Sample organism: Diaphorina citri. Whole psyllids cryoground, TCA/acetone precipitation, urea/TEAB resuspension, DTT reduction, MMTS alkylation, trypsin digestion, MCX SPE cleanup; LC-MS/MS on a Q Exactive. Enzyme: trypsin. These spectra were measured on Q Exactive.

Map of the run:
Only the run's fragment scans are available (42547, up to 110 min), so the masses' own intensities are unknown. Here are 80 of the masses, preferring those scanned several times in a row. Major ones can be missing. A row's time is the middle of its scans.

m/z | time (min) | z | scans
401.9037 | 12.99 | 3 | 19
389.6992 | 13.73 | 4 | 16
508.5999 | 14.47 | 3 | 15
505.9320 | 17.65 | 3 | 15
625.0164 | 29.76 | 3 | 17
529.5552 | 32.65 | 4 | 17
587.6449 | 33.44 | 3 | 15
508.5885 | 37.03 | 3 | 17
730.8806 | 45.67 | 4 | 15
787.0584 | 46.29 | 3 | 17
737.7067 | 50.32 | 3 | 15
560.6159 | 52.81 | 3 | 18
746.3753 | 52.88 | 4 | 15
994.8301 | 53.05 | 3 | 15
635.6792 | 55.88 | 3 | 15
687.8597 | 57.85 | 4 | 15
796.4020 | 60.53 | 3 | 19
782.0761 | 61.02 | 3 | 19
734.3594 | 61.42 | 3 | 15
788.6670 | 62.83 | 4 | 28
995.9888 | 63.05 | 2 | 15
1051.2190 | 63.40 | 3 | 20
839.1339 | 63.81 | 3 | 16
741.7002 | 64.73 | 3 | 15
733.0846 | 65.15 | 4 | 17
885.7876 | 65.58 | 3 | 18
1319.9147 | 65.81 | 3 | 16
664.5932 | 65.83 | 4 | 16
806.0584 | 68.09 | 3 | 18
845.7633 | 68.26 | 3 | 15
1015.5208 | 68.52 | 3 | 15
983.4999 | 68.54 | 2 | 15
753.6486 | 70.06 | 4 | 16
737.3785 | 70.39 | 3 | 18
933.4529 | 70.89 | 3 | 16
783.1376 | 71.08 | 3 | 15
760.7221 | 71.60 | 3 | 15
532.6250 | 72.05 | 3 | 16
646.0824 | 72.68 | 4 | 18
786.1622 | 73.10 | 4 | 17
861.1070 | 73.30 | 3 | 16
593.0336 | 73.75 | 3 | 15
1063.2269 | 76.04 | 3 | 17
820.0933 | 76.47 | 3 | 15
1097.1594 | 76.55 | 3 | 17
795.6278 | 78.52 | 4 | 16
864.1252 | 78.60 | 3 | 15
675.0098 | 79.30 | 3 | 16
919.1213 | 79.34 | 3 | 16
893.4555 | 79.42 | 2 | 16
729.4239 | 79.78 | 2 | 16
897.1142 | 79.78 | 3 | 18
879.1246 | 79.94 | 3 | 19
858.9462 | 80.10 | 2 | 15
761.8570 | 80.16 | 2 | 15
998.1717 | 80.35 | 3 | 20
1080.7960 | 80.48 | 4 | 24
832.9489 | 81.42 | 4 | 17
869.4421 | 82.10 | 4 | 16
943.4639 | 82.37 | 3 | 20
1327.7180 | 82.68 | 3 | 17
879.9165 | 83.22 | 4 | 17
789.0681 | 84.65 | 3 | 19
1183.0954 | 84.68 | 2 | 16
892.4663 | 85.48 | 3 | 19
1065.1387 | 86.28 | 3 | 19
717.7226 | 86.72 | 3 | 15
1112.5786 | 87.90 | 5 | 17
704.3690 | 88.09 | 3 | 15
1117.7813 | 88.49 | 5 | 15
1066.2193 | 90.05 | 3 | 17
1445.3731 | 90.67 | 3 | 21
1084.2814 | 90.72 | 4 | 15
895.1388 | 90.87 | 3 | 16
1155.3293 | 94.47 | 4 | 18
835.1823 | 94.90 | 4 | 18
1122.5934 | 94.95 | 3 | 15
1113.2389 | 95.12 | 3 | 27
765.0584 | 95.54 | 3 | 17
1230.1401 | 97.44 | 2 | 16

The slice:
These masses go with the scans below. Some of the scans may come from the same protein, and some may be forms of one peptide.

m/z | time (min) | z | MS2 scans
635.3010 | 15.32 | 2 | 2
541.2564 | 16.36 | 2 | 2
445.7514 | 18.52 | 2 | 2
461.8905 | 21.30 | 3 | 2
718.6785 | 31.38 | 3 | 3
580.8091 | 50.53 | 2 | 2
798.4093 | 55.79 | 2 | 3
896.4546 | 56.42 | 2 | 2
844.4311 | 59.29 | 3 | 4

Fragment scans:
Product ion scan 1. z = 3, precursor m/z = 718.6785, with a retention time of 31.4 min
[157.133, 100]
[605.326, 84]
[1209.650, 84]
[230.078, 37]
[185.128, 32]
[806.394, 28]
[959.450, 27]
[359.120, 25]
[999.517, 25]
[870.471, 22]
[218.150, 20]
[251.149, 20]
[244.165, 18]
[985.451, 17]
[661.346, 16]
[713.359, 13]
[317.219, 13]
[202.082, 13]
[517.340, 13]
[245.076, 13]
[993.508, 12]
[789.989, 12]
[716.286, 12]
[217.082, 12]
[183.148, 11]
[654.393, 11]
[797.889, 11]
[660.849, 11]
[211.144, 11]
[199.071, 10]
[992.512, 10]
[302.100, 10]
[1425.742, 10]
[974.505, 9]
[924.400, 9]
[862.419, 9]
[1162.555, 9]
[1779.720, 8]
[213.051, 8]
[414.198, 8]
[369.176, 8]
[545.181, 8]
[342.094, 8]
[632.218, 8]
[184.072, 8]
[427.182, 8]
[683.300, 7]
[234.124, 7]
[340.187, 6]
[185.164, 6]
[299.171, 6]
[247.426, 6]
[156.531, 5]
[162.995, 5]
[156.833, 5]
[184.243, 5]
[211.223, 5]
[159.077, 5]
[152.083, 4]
Ion assignments:
| m/z | ion |
|---|---|
| 157.133 | a2 |
| 183.148 | PL-CO internal |
| 185.128 | b2 |
| 199.071 | ES-H2O internal |
| 202.082 | ND-CO internal |
| 211.144 | PL internal |
| 217.082 | ES internal |
| 218.150 | y2 |
| 230.078 | ND internal |
| 245.076 | DE internal |
| 299.171 | b3 |
| 302.100 | DEG internal |
| 317.219 | y3 |
| 340.187 | EPL internal |
| 359.120 | NDE internal |
| 414.198 | b4 |
| 517.340 | y5 |
| 605.326 | y11++ |
| 654.393 | y6 |
| 660.849 | y12-H2O++ |
| 661.346 | y12-NH3++ |
| 713.359 | y13++ |
| 797.889 | y15-NH3++ |
| 806.394 | y15++ |
| 870.471 | y8 |
| 985.451 | y18++ |
| 999.517 | y9 |
| 1209.650 | y11 |
| 1425.742 | y13 |
Proposed peptides:
1) AINDEGESEPLESEHSIVAK	high
Protein: LOW QUALITY PROTEIN: twitchin-like (LOC103512392, A0A3Q0IZK0)

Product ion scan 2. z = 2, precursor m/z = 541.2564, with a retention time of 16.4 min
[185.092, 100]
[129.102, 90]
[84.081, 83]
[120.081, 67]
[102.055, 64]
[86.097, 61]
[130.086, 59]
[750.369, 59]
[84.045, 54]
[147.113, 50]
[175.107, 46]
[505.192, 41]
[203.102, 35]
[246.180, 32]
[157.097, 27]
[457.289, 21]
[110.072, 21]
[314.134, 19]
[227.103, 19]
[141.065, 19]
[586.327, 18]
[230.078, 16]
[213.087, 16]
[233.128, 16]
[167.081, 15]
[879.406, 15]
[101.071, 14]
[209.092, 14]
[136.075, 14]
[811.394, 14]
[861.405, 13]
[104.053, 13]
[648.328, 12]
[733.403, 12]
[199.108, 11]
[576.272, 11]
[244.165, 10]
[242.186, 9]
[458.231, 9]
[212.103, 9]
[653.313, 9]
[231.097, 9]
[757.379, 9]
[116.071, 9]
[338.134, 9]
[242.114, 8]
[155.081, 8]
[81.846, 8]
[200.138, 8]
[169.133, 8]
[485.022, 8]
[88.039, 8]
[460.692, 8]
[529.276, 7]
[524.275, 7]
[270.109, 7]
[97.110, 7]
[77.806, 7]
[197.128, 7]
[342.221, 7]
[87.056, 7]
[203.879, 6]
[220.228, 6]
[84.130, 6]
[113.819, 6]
Ion assignments:
| m/z | ion |
|---|---|
| 84.045 | imm(E-H2O) |
| 84.081 | imm(K-NH3) |
| 88.039 | imm(D) |
| 102.055 | imm(E) |
| 129.102 | y1-H2O |
| 130.086 | y1-NH3 |
| 136.075 | imm(Y) |
| 147.113 | y1 |
| 175.107 | a2 |
| 185.092 | b2-H2O |
| 203.102 | b2 |
| 246.180 | y2 |
| 314.134 | b3-H2O |
| 505.192 | PEYD internal |
| 524.275 | y4 |
| 653.313 | y5 |
| 750.369 | y6 |
| 861.405 | y7-H2O |
| 879.406 | y7 |
Proposed peptides:
1) TTEPEYDVK	high
Protein: LOW QUALITY PROTEIN: twitchin-like (LOC103512392, A0A3Q0IZK0)

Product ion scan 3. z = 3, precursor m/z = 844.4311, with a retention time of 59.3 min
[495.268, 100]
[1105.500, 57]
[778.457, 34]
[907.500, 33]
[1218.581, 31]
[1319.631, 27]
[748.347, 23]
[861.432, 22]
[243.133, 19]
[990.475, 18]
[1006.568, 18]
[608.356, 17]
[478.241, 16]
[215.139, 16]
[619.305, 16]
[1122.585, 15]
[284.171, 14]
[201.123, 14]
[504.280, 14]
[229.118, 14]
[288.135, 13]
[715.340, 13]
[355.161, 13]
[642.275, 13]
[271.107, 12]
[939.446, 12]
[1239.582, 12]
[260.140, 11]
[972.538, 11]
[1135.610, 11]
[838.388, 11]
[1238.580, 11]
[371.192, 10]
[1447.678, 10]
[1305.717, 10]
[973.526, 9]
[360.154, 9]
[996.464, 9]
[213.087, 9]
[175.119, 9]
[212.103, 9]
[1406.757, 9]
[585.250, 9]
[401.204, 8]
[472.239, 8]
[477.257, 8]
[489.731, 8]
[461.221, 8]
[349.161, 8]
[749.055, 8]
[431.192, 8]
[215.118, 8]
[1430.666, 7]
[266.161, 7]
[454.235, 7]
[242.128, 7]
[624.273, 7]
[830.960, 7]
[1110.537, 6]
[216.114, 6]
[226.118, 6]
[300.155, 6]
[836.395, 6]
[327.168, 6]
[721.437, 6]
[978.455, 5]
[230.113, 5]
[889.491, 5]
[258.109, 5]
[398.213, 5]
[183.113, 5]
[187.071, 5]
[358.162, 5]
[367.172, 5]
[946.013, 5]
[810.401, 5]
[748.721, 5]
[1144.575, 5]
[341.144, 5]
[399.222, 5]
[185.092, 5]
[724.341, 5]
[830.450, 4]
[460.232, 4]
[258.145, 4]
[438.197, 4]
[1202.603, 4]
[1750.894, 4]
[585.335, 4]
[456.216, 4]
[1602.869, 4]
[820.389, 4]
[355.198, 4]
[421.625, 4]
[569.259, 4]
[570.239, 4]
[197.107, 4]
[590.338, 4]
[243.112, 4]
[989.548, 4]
Ion assignments:
| m/z | ion |
|---|---|
| 226.118 | PAG internal |
| 258.109 | AGE internal |
| 258.145 | VTG internal |
| 260.140 | a2 |
| 266.161 | y2-H2O |
| 284.171 | y2 |
| 288.135 | b2 |
| 300.155 | GLE internal |
| 327.168 | TPAG internal |
| 349.161 | PNH internal |
| 355.161 | PAGE internal |
| 355.198 | GPVT internal |
| 358.162 | EVE internal |
| 367.172 | b3-H2O |
| 398.213 | y3 |
| 399.222 | GLEV internal |
| 401.204 | TGLE internal |
| 456.216 | b4 |
| 477.257 | y4-H2O |
| 478.241 | y4-NH3 |
| 495.268 | y4 |
| 585.250 | PAGETE internal |
| 608.356 | y5 |
| 624.273 | b6-H2O |
| 721.437 | y6 |
| 748.721 | y22+++ |
| 749.055 | y22+++ isotope |
| 778.457 | y7 |
| 830.450 | y16++ |
| 889.491 | y8-H2O |
| 907.500 | y8 |
| 989.548 | y9-NH3 |
| 1006.568 | y9 |
| 1122.585 | y22++ |
| 1135.610 | y10 |
| 1305.717 | y12 |
| 1406.757 | y13 |
| 1602.869 | y15 |
Proposed peptides:
1) WTPAGETEGPVTGLEVEGLIPNHK	high
Protein: LOW QUALITY PROTEIN: twitchin-like (LOC103512392, A0A3Q0IZK0)
Likely also present: LEQTLDELEDSLER (2+, m/z 845.41): y1 175.119, b2 243.133, b3 371.192, b4 472.239, y4 504.280, y5 619.305, y6 748.347, y7 861.432, y8 990.475, y9 1105.500, y10 1218.581, y11 1319.631

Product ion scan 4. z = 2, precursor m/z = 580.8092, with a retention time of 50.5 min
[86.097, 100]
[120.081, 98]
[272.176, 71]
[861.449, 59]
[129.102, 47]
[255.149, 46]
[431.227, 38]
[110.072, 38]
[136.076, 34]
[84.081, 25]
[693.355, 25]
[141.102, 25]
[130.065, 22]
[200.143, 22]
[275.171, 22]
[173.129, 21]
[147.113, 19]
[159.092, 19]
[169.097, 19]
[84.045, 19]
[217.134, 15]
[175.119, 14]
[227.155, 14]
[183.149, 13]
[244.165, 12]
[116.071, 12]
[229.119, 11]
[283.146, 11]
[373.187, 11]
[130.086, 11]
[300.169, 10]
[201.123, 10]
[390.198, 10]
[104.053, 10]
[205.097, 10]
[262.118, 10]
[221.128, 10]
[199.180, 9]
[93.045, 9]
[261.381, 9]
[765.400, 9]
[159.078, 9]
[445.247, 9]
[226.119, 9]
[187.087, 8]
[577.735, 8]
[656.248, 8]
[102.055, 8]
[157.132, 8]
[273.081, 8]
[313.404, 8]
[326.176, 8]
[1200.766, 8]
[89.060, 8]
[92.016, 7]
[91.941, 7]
Ion assignments:
| m/z | ion |
|---|---|
| 84.081 | imm(K-NH3) |
| 86.097 | imm(L/I) |
| 120.081 | imm(F) |
| 129.102 | y1-H2O |
| 130.086 | y1-NH3 |
| 141.102 | PA-CO internal |
| 147.113 | y1 |
| 159.092 | imm(W) |
| 169.097 | PA internal |
| 205.097 | GF internal |
| 226.119 | PAG internal |
| 272.176 | a2 |
| 275.171 | y3 |
| 300.169 | b2 |
| 373.187 | PAGF internal |
| 390.198 | y4 |
| 431.227 | y9++ |
| 693.355 | y7 |
| 861.449 | y9 |
Proposed peptides:
1) WLPAGFVDAGK	high
Protein: LOW QUALITY PROTEIN: twitchin-like (LOC103512392, A0A3Q0IZK0)

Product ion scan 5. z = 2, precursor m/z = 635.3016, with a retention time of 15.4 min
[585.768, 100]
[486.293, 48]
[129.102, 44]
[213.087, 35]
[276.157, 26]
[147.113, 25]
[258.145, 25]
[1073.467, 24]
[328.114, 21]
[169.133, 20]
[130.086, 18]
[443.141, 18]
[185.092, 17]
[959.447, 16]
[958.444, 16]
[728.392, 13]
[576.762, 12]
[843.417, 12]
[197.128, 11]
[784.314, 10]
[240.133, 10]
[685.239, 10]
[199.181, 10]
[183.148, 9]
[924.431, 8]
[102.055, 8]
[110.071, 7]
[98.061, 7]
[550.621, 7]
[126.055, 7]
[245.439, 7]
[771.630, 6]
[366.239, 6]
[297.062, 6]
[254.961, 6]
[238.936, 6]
Ion assignments:
| m/z | ion |
|---|---|
| 102.055 | imm(E) |
| 129.102 | y1-H2O |
| 130.086 | y1-NH3 |
| 147.113 | y1 |
| 169.133 | a2 |
| 185.092 | PD-CO internal |
| 197.128 | b2 |
| 213.087 | PD internal |
| 258.145 | y2-H2O |
| 276.157 | y2 |
| 328.114 | PDD internal |
| 443.141 | PDDD internal |
| 486.293 | y4 |
| 576.762 | y11-H2O++ |
| 585.768 | y11++ |
| 728.392 | y7 |
| 784.314 | b8 |
| 843.417 | y8 |
| 958.444 | y9 |
| 959.447 | y9 isotope |
| 1073.467 | y10 |
Proposed peptides:
1) VPDDDGGQPIEK	high
Protein: LOW QUALITY PROTEIN: twitchin-like (LOC103512392, A0A3Q0IZK0)

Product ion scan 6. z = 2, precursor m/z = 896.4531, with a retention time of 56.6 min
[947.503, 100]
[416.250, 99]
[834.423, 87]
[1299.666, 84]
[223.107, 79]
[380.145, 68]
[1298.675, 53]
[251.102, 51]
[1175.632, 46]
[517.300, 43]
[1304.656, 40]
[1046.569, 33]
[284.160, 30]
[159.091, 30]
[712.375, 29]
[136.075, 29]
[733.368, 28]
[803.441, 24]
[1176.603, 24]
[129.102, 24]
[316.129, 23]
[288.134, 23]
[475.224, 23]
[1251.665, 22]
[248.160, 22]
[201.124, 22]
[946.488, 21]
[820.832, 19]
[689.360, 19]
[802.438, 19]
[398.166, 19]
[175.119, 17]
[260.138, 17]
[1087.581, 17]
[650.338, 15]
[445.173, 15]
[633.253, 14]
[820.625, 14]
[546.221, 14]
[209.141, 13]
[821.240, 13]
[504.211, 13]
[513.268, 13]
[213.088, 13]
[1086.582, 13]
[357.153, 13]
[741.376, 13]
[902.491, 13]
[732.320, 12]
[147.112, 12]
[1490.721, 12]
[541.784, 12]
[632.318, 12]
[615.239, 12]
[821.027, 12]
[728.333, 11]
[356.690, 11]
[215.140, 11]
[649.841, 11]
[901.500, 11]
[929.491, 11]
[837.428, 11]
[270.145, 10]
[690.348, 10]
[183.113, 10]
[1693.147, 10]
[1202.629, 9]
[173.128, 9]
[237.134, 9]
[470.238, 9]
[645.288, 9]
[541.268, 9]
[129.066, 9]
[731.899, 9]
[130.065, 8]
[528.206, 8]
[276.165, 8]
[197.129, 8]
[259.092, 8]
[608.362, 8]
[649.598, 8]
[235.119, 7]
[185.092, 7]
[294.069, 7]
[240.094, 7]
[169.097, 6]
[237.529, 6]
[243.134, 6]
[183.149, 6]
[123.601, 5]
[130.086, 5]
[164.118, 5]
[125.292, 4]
Ion assignments:
| m/z | ion |
|---|---|
| 129.102 | y1-H2O |
| 130.086 | y1-NH3 |
| 147.112 | y1 |
| 159.091 | imm(W) |
| 173.128 | a2 |
| 183.113 | b2-H2O |
| 201.124 | b2 |
| 248.160 | y2 |
| 270.145 | TPA internal |
| 284.160 | b3-H2O |
| 416.250 | y4 |
| 445.173 | WEE internal |
| 470.238 | b4-H2O |
| 504.211 | STWE internal |
| 517.300 | y5 |
| 546.221 | TWEE internal |
| 632.318 | y6 |
| 728.333 | b6-H2O |
| 733.368 | y7 |
| 834.423 | y8 |
| 929.491 | y9-H2O |
| 947.503 | y9 |
| 1046.569 | y10 |
| 1175.632 | y11 |
| 1304.656 | y12 |
| 1490.721 | y13 |
Proposed peptides:
1) ISTWEEVLTTDTPATK	high
Protein: LOW QUALITY PROTEIN: twitchin-like (LOC103512392, A0A3Q0IZK0)

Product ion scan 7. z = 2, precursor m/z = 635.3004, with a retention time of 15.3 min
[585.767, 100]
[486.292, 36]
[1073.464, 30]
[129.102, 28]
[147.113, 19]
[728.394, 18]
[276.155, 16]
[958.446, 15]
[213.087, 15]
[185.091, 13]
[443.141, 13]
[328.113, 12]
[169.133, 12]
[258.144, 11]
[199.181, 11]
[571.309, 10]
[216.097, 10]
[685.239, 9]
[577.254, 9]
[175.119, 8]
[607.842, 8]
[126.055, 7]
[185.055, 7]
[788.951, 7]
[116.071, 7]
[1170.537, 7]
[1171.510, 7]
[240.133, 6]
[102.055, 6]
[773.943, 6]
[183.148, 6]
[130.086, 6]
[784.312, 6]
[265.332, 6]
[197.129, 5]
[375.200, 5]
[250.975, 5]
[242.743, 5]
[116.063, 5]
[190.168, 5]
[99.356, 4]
Same precursor as scan 5 and at about the same time. Recurring here: scan 5's b2, b8, y1, y2, y4, y7, y9 and y11++.
Ion assignments:
| m/z | ion |
|---|---|
| 102.055 | imm(E) |
| 129.102 | y1-H2O |
| 130.086 | y1-NH3 |
| 147.113 | y1 |
| 169.133 | a2 |
| 185.091 | PD-CO internal |
| 197.129 | b2 |
| 213.087 | PD internal |
| 258.144 | y2-H2O |
| 276.155 | y2 |
| 328.113 | PDD internal |
| 443.141 | PDDD internal |
| 486.292 | y4 |
| 577.254 | y11-NH3++ |
| 585.767 | y11++ |
| 728.394 | y7 |
| 784.312 | b8 |
| 958.446 | y9 |
| 1170.537 | y11 |
Proposed peptides:
1) VPDDDGGQPIEK	high
Protein: LOW QUALITY PROTEIN: twitchin-like (LOC103512392, A0A3Q0IZK0)

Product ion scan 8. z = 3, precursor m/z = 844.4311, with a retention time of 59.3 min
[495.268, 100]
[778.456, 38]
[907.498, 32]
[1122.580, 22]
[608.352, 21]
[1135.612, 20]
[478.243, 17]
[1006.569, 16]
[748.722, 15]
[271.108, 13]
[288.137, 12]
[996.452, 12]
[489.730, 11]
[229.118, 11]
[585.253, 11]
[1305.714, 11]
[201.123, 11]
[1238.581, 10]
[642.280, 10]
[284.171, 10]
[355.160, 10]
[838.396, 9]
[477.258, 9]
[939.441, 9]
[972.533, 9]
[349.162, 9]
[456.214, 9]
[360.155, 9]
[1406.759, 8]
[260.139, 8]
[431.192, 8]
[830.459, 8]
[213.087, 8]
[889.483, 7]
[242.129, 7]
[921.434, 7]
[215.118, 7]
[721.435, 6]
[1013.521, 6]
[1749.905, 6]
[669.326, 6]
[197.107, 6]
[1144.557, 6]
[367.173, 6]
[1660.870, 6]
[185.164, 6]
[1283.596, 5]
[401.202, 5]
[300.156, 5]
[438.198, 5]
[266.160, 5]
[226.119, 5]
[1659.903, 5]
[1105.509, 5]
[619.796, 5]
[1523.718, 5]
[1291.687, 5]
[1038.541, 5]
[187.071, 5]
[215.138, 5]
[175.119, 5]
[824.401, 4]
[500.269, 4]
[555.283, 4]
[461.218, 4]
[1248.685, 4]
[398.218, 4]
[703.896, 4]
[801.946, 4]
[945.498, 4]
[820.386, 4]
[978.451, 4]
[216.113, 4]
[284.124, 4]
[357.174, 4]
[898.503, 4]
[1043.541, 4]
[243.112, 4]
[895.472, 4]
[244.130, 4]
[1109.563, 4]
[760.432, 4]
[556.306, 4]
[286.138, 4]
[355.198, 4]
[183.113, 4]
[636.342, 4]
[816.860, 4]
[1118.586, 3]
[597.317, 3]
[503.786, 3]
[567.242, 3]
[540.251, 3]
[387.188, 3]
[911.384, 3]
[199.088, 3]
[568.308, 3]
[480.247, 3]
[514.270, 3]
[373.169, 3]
Same precursor as scan 3 and at about the same time. Recurring here: scan 3's y8, y9, y10, y12, y13, y16++, y22++ and y22+++.
Ion assignments:
| m/z | ion |
|---|---|
| 183.113 | VT-H2O internal |
| 187.071 | GE internal |
| 201.123 | VT internal |
| 226.119 | PAG internal |
| 229.118 | EV internal |
| 260.139 | a2 |
| 266.160 | y2-H2O |
| 284.124 | EGP internal |
| 284.171 | y2 |
| 286.138 | VEG internal |
| 288.137 | b2 |
| 300.156 | GLE internal |
| 349.162 | PNH internal |
| 355.160 | PAGE internal |
| 355.198 | GPVT internal |
| 367.173 | b3-H2O |
| 398.218 | y3 |
| 401.202 | TGLE internal |
| 477.258 | y4-H2O |
| 478.243 | y4-NH3 |
| 495.268 | y4 |
| 503.786 | y9++ |
| 568.308 | y10++ |
| 585.253 | PAGETE internal |
| 608.352 | y5 |
| 642.280 | b6 |
| 721.435 | y6 |
| 748.722 | y22+++ |
| 778.456 | y7 |
| 801.946 | y15++ |
| 830.459 | y16++ |
| 889.483 | y8-H2O |
| 907.498 | y8 |
| 911.384 | b9-H2O |
| 945.498 | y18++ |
| 1006.569 | y9 |
| 1038.541 | y20++ |
| 1118.586 | y10-NH3 |
| 1122.580 | y22++ |
| 1135.612 | y10 |
| 1248.685 | y11 |
| 1283.596 | b13 |
| 1305.714 | y12 |
| 1406.759 | y13 |
| 1659.903 | y16 |
Proposed peptides:
1) WTPAGETEGPVTGLEVEGLIPNHK	high
Protein: LOW QUALITY PROTEIN: twitchin-like (LOC103512392, A0A3Q0IZK0)

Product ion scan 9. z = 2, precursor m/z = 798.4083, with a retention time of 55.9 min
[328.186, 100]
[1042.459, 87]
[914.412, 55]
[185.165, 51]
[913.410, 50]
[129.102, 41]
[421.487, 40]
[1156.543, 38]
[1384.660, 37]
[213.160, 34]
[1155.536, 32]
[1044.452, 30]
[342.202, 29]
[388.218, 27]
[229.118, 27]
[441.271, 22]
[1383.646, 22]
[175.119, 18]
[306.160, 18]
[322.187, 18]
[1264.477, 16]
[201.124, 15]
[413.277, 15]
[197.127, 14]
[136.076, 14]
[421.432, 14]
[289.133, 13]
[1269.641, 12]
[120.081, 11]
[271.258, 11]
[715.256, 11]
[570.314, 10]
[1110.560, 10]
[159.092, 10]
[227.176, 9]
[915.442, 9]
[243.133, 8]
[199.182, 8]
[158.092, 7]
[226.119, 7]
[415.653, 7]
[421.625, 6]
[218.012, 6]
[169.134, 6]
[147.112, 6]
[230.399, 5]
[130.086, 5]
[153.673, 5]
Ion assignments:
| m/z | ion |
|---|---|
| 120.081 | imm(F) |
| 136.076 | imm(Y) |
| 158.092 | y1-NH3 |
| 175.119 | y1 |
| 185.165 | a2 |
| 199.182 | LI-CO internal |
| 201.124 | LD-CO internal |
| 213.160 | b2 |
| 227.176 | LI internal |
| 229.118 | LD internal |
| 243.133 | IE internal |
| 322.187 | y2 |
| 328.186 | b3 |
| 342.202 | LDL internal |
| 413.277 | a4 |
| 441.271 | b4 |
| 913.410 | y7 |
| 914.412 | y7 isotope |
| 1042.459 | y8 |
| 1155.536 | y9 |
| 1156.543 | y9 isotope |
| 1383.646 | y11 |
Proposed peptides:
1) VLDLIEGNQYEFR	high
Protein: LOW QUALITY PROTEIN: twitchin-like (LOC103512392, A0A3Q0IZK0)

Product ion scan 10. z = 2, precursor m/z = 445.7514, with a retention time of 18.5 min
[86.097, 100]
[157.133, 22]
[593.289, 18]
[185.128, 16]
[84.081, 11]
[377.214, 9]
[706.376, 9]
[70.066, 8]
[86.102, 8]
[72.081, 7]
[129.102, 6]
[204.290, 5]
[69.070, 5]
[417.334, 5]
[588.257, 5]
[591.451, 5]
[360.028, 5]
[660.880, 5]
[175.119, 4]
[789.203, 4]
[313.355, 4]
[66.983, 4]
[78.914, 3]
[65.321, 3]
Ion assignments:
| m/z | ion |
|---|---|
| 86.097 | imm(L/I) |
| 157.133 | a2 |
| 175.119 | y1 |
| 185.128 | b2 |
| 377.214 | y3 |
| 593.289 | y5 |
| 706.376 | y6 |
Proposed peptides:
1) IAITDTTR	high
Protein: LOW QUALITY PROTEIN: twitchin-like (LOC103512392, A0A3Q0IZK0)

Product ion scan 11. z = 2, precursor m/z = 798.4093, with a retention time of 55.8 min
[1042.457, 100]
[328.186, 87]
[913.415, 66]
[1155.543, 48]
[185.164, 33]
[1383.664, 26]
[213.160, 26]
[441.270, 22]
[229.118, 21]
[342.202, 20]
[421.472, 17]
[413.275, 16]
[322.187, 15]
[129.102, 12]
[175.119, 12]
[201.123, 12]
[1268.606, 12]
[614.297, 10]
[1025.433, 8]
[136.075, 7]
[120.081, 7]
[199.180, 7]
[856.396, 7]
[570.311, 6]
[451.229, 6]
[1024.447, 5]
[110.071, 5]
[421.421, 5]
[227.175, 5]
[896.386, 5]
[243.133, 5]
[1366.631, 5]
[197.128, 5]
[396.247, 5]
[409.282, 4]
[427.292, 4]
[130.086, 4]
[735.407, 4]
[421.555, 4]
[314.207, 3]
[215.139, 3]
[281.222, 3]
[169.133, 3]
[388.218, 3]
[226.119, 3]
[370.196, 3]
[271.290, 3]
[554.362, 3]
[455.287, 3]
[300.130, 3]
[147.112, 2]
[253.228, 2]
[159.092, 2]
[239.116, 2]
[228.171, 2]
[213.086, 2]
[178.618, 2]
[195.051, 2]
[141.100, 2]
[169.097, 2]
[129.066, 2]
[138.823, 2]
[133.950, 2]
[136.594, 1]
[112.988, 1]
The same precursor as scan 9 and at about the same time. Recurring here: scan 9's b3, b4, y1, y2, y7, y8, y9 and y11.
Ion assignments:
| m/z | ion |
|---|---|
| 120.081 | imm(F) |
| 136.075 | imm(Y) |
| 175.119 | y1 |
| 185.164 | a2 |
| 199.180 | LI-CO internal |
| 201.123 | LD-CO internal |
| 213.160 | b2 |
| 215.139 | IE-CO internal |
| 227.175 | LI internal |
| 229.118 | LD internal |
| 243.133 | IE internal |
| 300.130 | GNQ internal |
| 322.187 | y2 |
| 328.186 | b3 |
| 342.202 | LDL internal |
| 413.275 | a4 |
| 441.270 | b4 |
| 451.229 | y3 |
| 455.287 | LDLI internal |
| 614.297 | y4 |
| 856.396 | y6 |
| 896.386 | y7-NH3 |
| 913.415 | y7 |
| 1024.447 | y8-H2O |
| 1025.433 | y8-NH3 |
| 1042.457 | y8 |
| 1155.543 | y9 |
| 1366.631 | y11-NH3 |
| 1383.664 | y11 |
Proposed peptides:
1) VLDLIEGNQYEFR	high
Protein: LOW QUALITY PROTEIN: twitchin-like (LOC103512392, A0A3Q0IZK0)

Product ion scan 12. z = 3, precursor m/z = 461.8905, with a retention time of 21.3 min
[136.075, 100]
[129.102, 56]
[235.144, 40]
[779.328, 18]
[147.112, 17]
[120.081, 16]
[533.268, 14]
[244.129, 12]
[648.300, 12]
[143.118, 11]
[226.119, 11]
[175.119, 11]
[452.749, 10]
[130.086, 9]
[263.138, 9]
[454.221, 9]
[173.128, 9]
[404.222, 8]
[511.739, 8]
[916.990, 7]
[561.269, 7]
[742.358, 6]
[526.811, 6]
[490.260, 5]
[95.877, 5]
Ion assignments:
| m/z | ion |
|---|---|
| 136.075 | imm(Y) |
| 175.119 | y1 |
| 235.144 | a2 |
| 244.129 | DK internal |
| 263.138 | b2 |
| 404.222 | y4 |
| 454.221 | y8++ |
| 511.739 | y9++ |
| 533.268 | y5 |
| 561.269 | y10++ |
| 648.300 | y6 |
| 779.328 | y7 |
Proposed peptides:
1) YVVDKMDEATGR	high
Protein: LOW QUALITY PROTEIN: twitchin-like (LOC103512392, A0A3Q0IZK0)

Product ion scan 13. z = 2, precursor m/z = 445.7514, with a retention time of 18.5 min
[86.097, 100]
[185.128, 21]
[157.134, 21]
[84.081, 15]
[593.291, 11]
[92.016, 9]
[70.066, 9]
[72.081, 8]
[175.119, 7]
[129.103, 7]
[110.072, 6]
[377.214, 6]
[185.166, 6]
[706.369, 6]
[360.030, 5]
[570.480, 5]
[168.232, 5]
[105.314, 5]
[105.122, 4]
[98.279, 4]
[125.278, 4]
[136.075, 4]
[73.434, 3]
The same precursor as scan 10 and at about the same time. Shared peaks include scan 10's b2, y1, y3, y5 and y6.
Ion assignments:
| m/z | ion |
|---|---|
| 86.097 | imm(L/I) |
| 157.134 | a2 |
| 175.119 | y1 |
| 185.128 | b2 |
| 377.214 | y3 |
| 593.291 | y5 |
| 706.369 | y6 |
Proposed peptides:
1) IAITDTTR	high
Protein: LOW QUALITY PROTEIN: twitchin-like (LOC103512392, A0A3Q0IZK0)

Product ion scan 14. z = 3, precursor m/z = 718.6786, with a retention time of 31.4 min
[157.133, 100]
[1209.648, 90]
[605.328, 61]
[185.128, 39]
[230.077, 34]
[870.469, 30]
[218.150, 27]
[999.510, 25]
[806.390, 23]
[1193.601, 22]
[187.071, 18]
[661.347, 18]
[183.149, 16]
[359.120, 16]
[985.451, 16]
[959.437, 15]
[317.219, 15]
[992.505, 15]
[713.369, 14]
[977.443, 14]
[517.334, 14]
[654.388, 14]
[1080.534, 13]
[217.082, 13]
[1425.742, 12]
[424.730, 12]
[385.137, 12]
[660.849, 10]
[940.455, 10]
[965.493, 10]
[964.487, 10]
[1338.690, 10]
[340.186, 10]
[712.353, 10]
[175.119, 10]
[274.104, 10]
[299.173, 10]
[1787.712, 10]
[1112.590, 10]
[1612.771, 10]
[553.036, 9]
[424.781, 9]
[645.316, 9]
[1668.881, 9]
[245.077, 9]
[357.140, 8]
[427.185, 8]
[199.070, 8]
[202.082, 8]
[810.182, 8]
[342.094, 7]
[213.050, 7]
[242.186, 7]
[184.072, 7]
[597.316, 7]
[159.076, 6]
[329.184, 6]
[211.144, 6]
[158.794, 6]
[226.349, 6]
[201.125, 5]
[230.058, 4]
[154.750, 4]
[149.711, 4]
The same precursor as scan 1 and at about the same time. Recurring here: that scan's y6, y8, y9, y11, y11++, y13++, y15++ and y18++.
Ion assignments:
| m/z | ion |
|---|---|
| 157.133 | a2 |
| 159.076 | EG-CO internal |
| 183.149 | PL-CO internal |
| 185.128 | b2 |
| 187.071 | EG internal |
| 199.070 | ES-H2O internal |
| 201.125 | y2-NH3 |
| 202.082 | ND-CO internal |
| 211.144 | PL internal |
| 217.082 | ES internal |
| 218.150 | y2 |
| 230.077 | ND internal |
| 245.077 | DE internal |
| 274.104 | GES internal |
| 299.173 | b3 |
| 317.219 | y3 |
| 340.186 | EPL internal |
| 359.120 | NDE internal |
| 517.334 | y5 |
| 605.328 | y11++ |
| 654.388 | y6 |
| 660.849 | y12-H2O++ |
| 713.369 | y13++ |
| 806.390 | y15++ |
| 870.469 | y8 |
| 985.451 | y18++ |
| 999.510 | y9 |
| 1112.590 | y10 |
| 1209.648 | y11 |
| 1338.690 | y12 |
Proposed peptides:
1) AINDEGESEPLESEHSIVAK	high
Protein: LOW QUALITY PROTEIN: twitchin-like (LOC103512392, A0A3Q0IZK0)

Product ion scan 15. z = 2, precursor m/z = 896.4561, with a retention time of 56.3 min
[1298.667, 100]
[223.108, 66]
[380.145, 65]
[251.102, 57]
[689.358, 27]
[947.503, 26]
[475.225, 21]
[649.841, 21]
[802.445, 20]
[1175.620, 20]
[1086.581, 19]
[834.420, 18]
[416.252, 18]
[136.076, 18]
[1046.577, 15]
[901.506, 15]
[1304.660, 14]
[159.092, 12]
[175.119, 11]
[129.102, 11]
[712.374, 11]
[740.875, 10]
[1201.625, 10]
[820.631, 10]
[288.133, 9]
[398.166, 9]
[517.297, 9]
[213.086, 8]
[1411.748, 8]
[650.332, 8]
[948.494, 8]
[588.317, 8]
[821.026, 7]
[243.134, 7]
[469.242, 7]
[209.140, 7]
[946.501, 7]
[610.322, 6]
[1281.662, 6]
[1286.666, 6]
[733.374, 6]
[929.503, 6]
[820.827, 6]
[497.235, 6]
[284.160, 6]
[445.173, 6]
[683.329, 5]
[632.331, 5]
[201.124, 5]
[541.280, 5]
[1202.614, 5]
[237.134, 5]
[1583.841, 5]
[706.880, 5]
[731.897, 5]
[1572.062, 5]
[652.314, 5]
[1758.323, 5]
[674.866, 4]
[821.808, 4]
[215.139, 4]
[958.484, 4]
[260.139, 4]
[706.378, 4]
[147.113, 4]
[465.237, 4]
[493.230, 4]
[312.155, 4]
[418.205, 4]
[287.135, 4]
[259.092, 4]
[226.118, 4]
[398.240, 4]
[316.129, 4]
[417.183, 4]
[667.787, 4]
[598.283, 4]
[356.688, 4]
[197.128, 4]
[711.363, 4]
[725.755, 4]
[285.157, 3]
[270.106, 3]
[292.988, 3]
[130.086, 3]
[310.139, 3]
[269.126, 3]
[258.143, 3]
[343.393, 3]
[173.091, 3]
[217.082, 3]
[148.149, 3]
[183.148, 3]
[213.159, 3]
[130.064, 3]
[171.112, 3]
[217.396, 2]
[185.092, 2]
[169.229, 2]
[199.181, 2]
Same precursor as scan 6 and at about the same time. Recurring here: scan 6's y5, y6, y7, y8, y9, y10, y11 and y12.
Ion assignments:
| m/z | ion |
|---|---|
| 129.102 | y1-H2O |
| 130.086 | y1-NH3 |
| 147.113 | y1 |
| 159.092 | imm(W) |
| 201.124 | b2 |
| 284.160 | b3-H2O |
| 398.240 | y4-H2O |
| 416.252 | y4 |
| 517.297 | y5 |
| 588.317 | y11++ |
| 632.331 | y6 |
| 733.374 | y7 |
| 834.420 | y8 |
| 929.503 | y9-H2O |
| 947.503 | y9 |
| 958.484 | b8 |
| 1046.577 | y10 |
| 1175.620 | y11 |
| 1286.666 | y12-H2O |
| 1304.660 | y12 |
Proposed peptides:
1) ISTWEEVLTTDTPATK	high
Protein: LOW QUALITY PROTEIN: twitchin-like (LOC103512392, A0A3Q0IZK0)

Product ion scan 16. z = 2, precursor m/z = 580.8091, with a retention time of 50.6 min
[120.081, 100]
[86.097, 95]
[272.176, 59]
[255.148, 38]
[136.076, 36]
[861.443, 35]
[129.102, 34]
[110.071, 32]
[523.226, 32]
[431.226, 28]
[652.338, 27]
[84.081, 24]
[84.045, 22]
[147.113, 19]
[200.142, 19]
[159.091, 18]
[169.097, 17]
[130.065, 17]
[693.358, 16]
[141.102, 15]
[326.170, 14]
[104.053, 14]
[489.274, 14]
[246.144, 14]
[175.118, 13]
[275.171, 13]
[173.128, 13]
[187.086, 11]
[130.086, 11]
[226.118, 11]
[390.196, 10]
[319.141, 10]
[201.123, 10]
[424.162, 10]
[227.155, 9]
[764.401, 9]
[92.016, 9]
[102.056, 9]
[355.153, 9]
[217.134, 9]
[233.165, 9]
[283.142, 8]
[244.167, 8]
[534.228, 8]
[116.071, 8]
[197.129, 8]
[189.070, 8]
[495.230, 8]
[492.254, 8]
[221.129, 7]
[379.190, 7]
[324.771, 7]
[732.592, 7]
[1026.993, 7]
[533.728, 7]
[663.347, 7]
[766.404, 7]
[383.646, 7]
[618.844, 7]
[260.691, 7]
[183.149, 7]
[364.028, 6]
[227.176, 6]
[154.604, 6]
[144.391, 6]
The same precursor as scan 4 and at about the same time. Shared peaks include that scan's y1, y3, y4, y7, y9 and y9++.
Ion assignments:
| m/z | ion |
|---|---|
| 84.081 | imm(K-NH3) |
| 86.097 | imm(L/I) |
| 120.081 | imm(F) |
| 129.102 | y1-H2O |
| 130.086 | y1-NH3 |
| 147.113 | y1 |
| 159.091 | imm(W) |
| 226.118 | PAG internal |
| 272.176 | a2 |
| 275.171 | y3 |
| 390.196 | y4 |
| 431.226 | y9++ |
| 693.358 | y7 |
| 764.401 | y8 |
| 861.443 | y9 |
Proposed peptides:
1) WLPAGFVDAGK	high
Protein: LOW QUALITY PROTEIN: twitchin-like (LOC103512392, A0A3Q0IZK0)

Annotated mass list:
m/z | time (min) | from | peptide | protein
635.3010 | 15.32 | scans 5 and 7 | VPDDDGGQPIEK | LOW QUALITY PROTEIN: twitchin-like (A0A3Q0IZK0)
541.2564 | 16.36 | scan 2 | TTEPEYDVK | LOW QUALITY PROTEIN: twitchin-like (A0A3Q0IZK0)
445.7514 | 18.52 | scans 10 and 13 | IAITDTTR | LOW QUALITY PROTEIN: twitchin-like (A0A3Q0IZK0)
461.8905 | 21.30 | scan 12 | YVVDKMDEATGR | LOW QUALITY PROTEIN: twitchin-like (A0A3Q0IZK0)
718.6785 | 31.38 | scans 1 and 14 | AINDEGESEPLESEHSIVAK | LOW QUALITY PROTEIN: twitchin-like (A0A3Q0IZK0)
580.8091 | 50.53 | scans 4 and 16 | WLPAGFVDAGK | LOW QUALITY PROTEIN: twitchin-like (A0A3Q0IZK0)
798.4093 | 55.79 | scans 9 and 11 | VLDLIEGNQYEFR | LOW QUALITY PROTEIN: twitchin-like (A0A3Q0IZK0)
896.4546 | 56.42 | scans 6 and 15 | ISTWEEVLTTDTPATK | LOW QUALITY PROTEIN: twitchin-like (A0A3Q0IZK0)
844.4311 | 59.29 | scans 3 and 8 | WTPAGETEGPVTGLEVEGLIPNHK | LOW QUALITY PROTEIN: twitchin-like (A0A3Q0IZK0)

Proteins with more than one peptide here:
- Scans 1, 2, 3, 4, 5, 6, 7, 8, 9, 10, 11, 12, 13, 14, 15 and 16: 9 peptides of LOW QUALITY PROTEIN: twitchin-like (LOC103512392, A0A3Q0IZK0). These scans cover residues 4325-4333, 4347-4366, 4515-4530, 4610-4617, 4786-4796, 5149-5196 and 5289-5301 of its 6281 residues.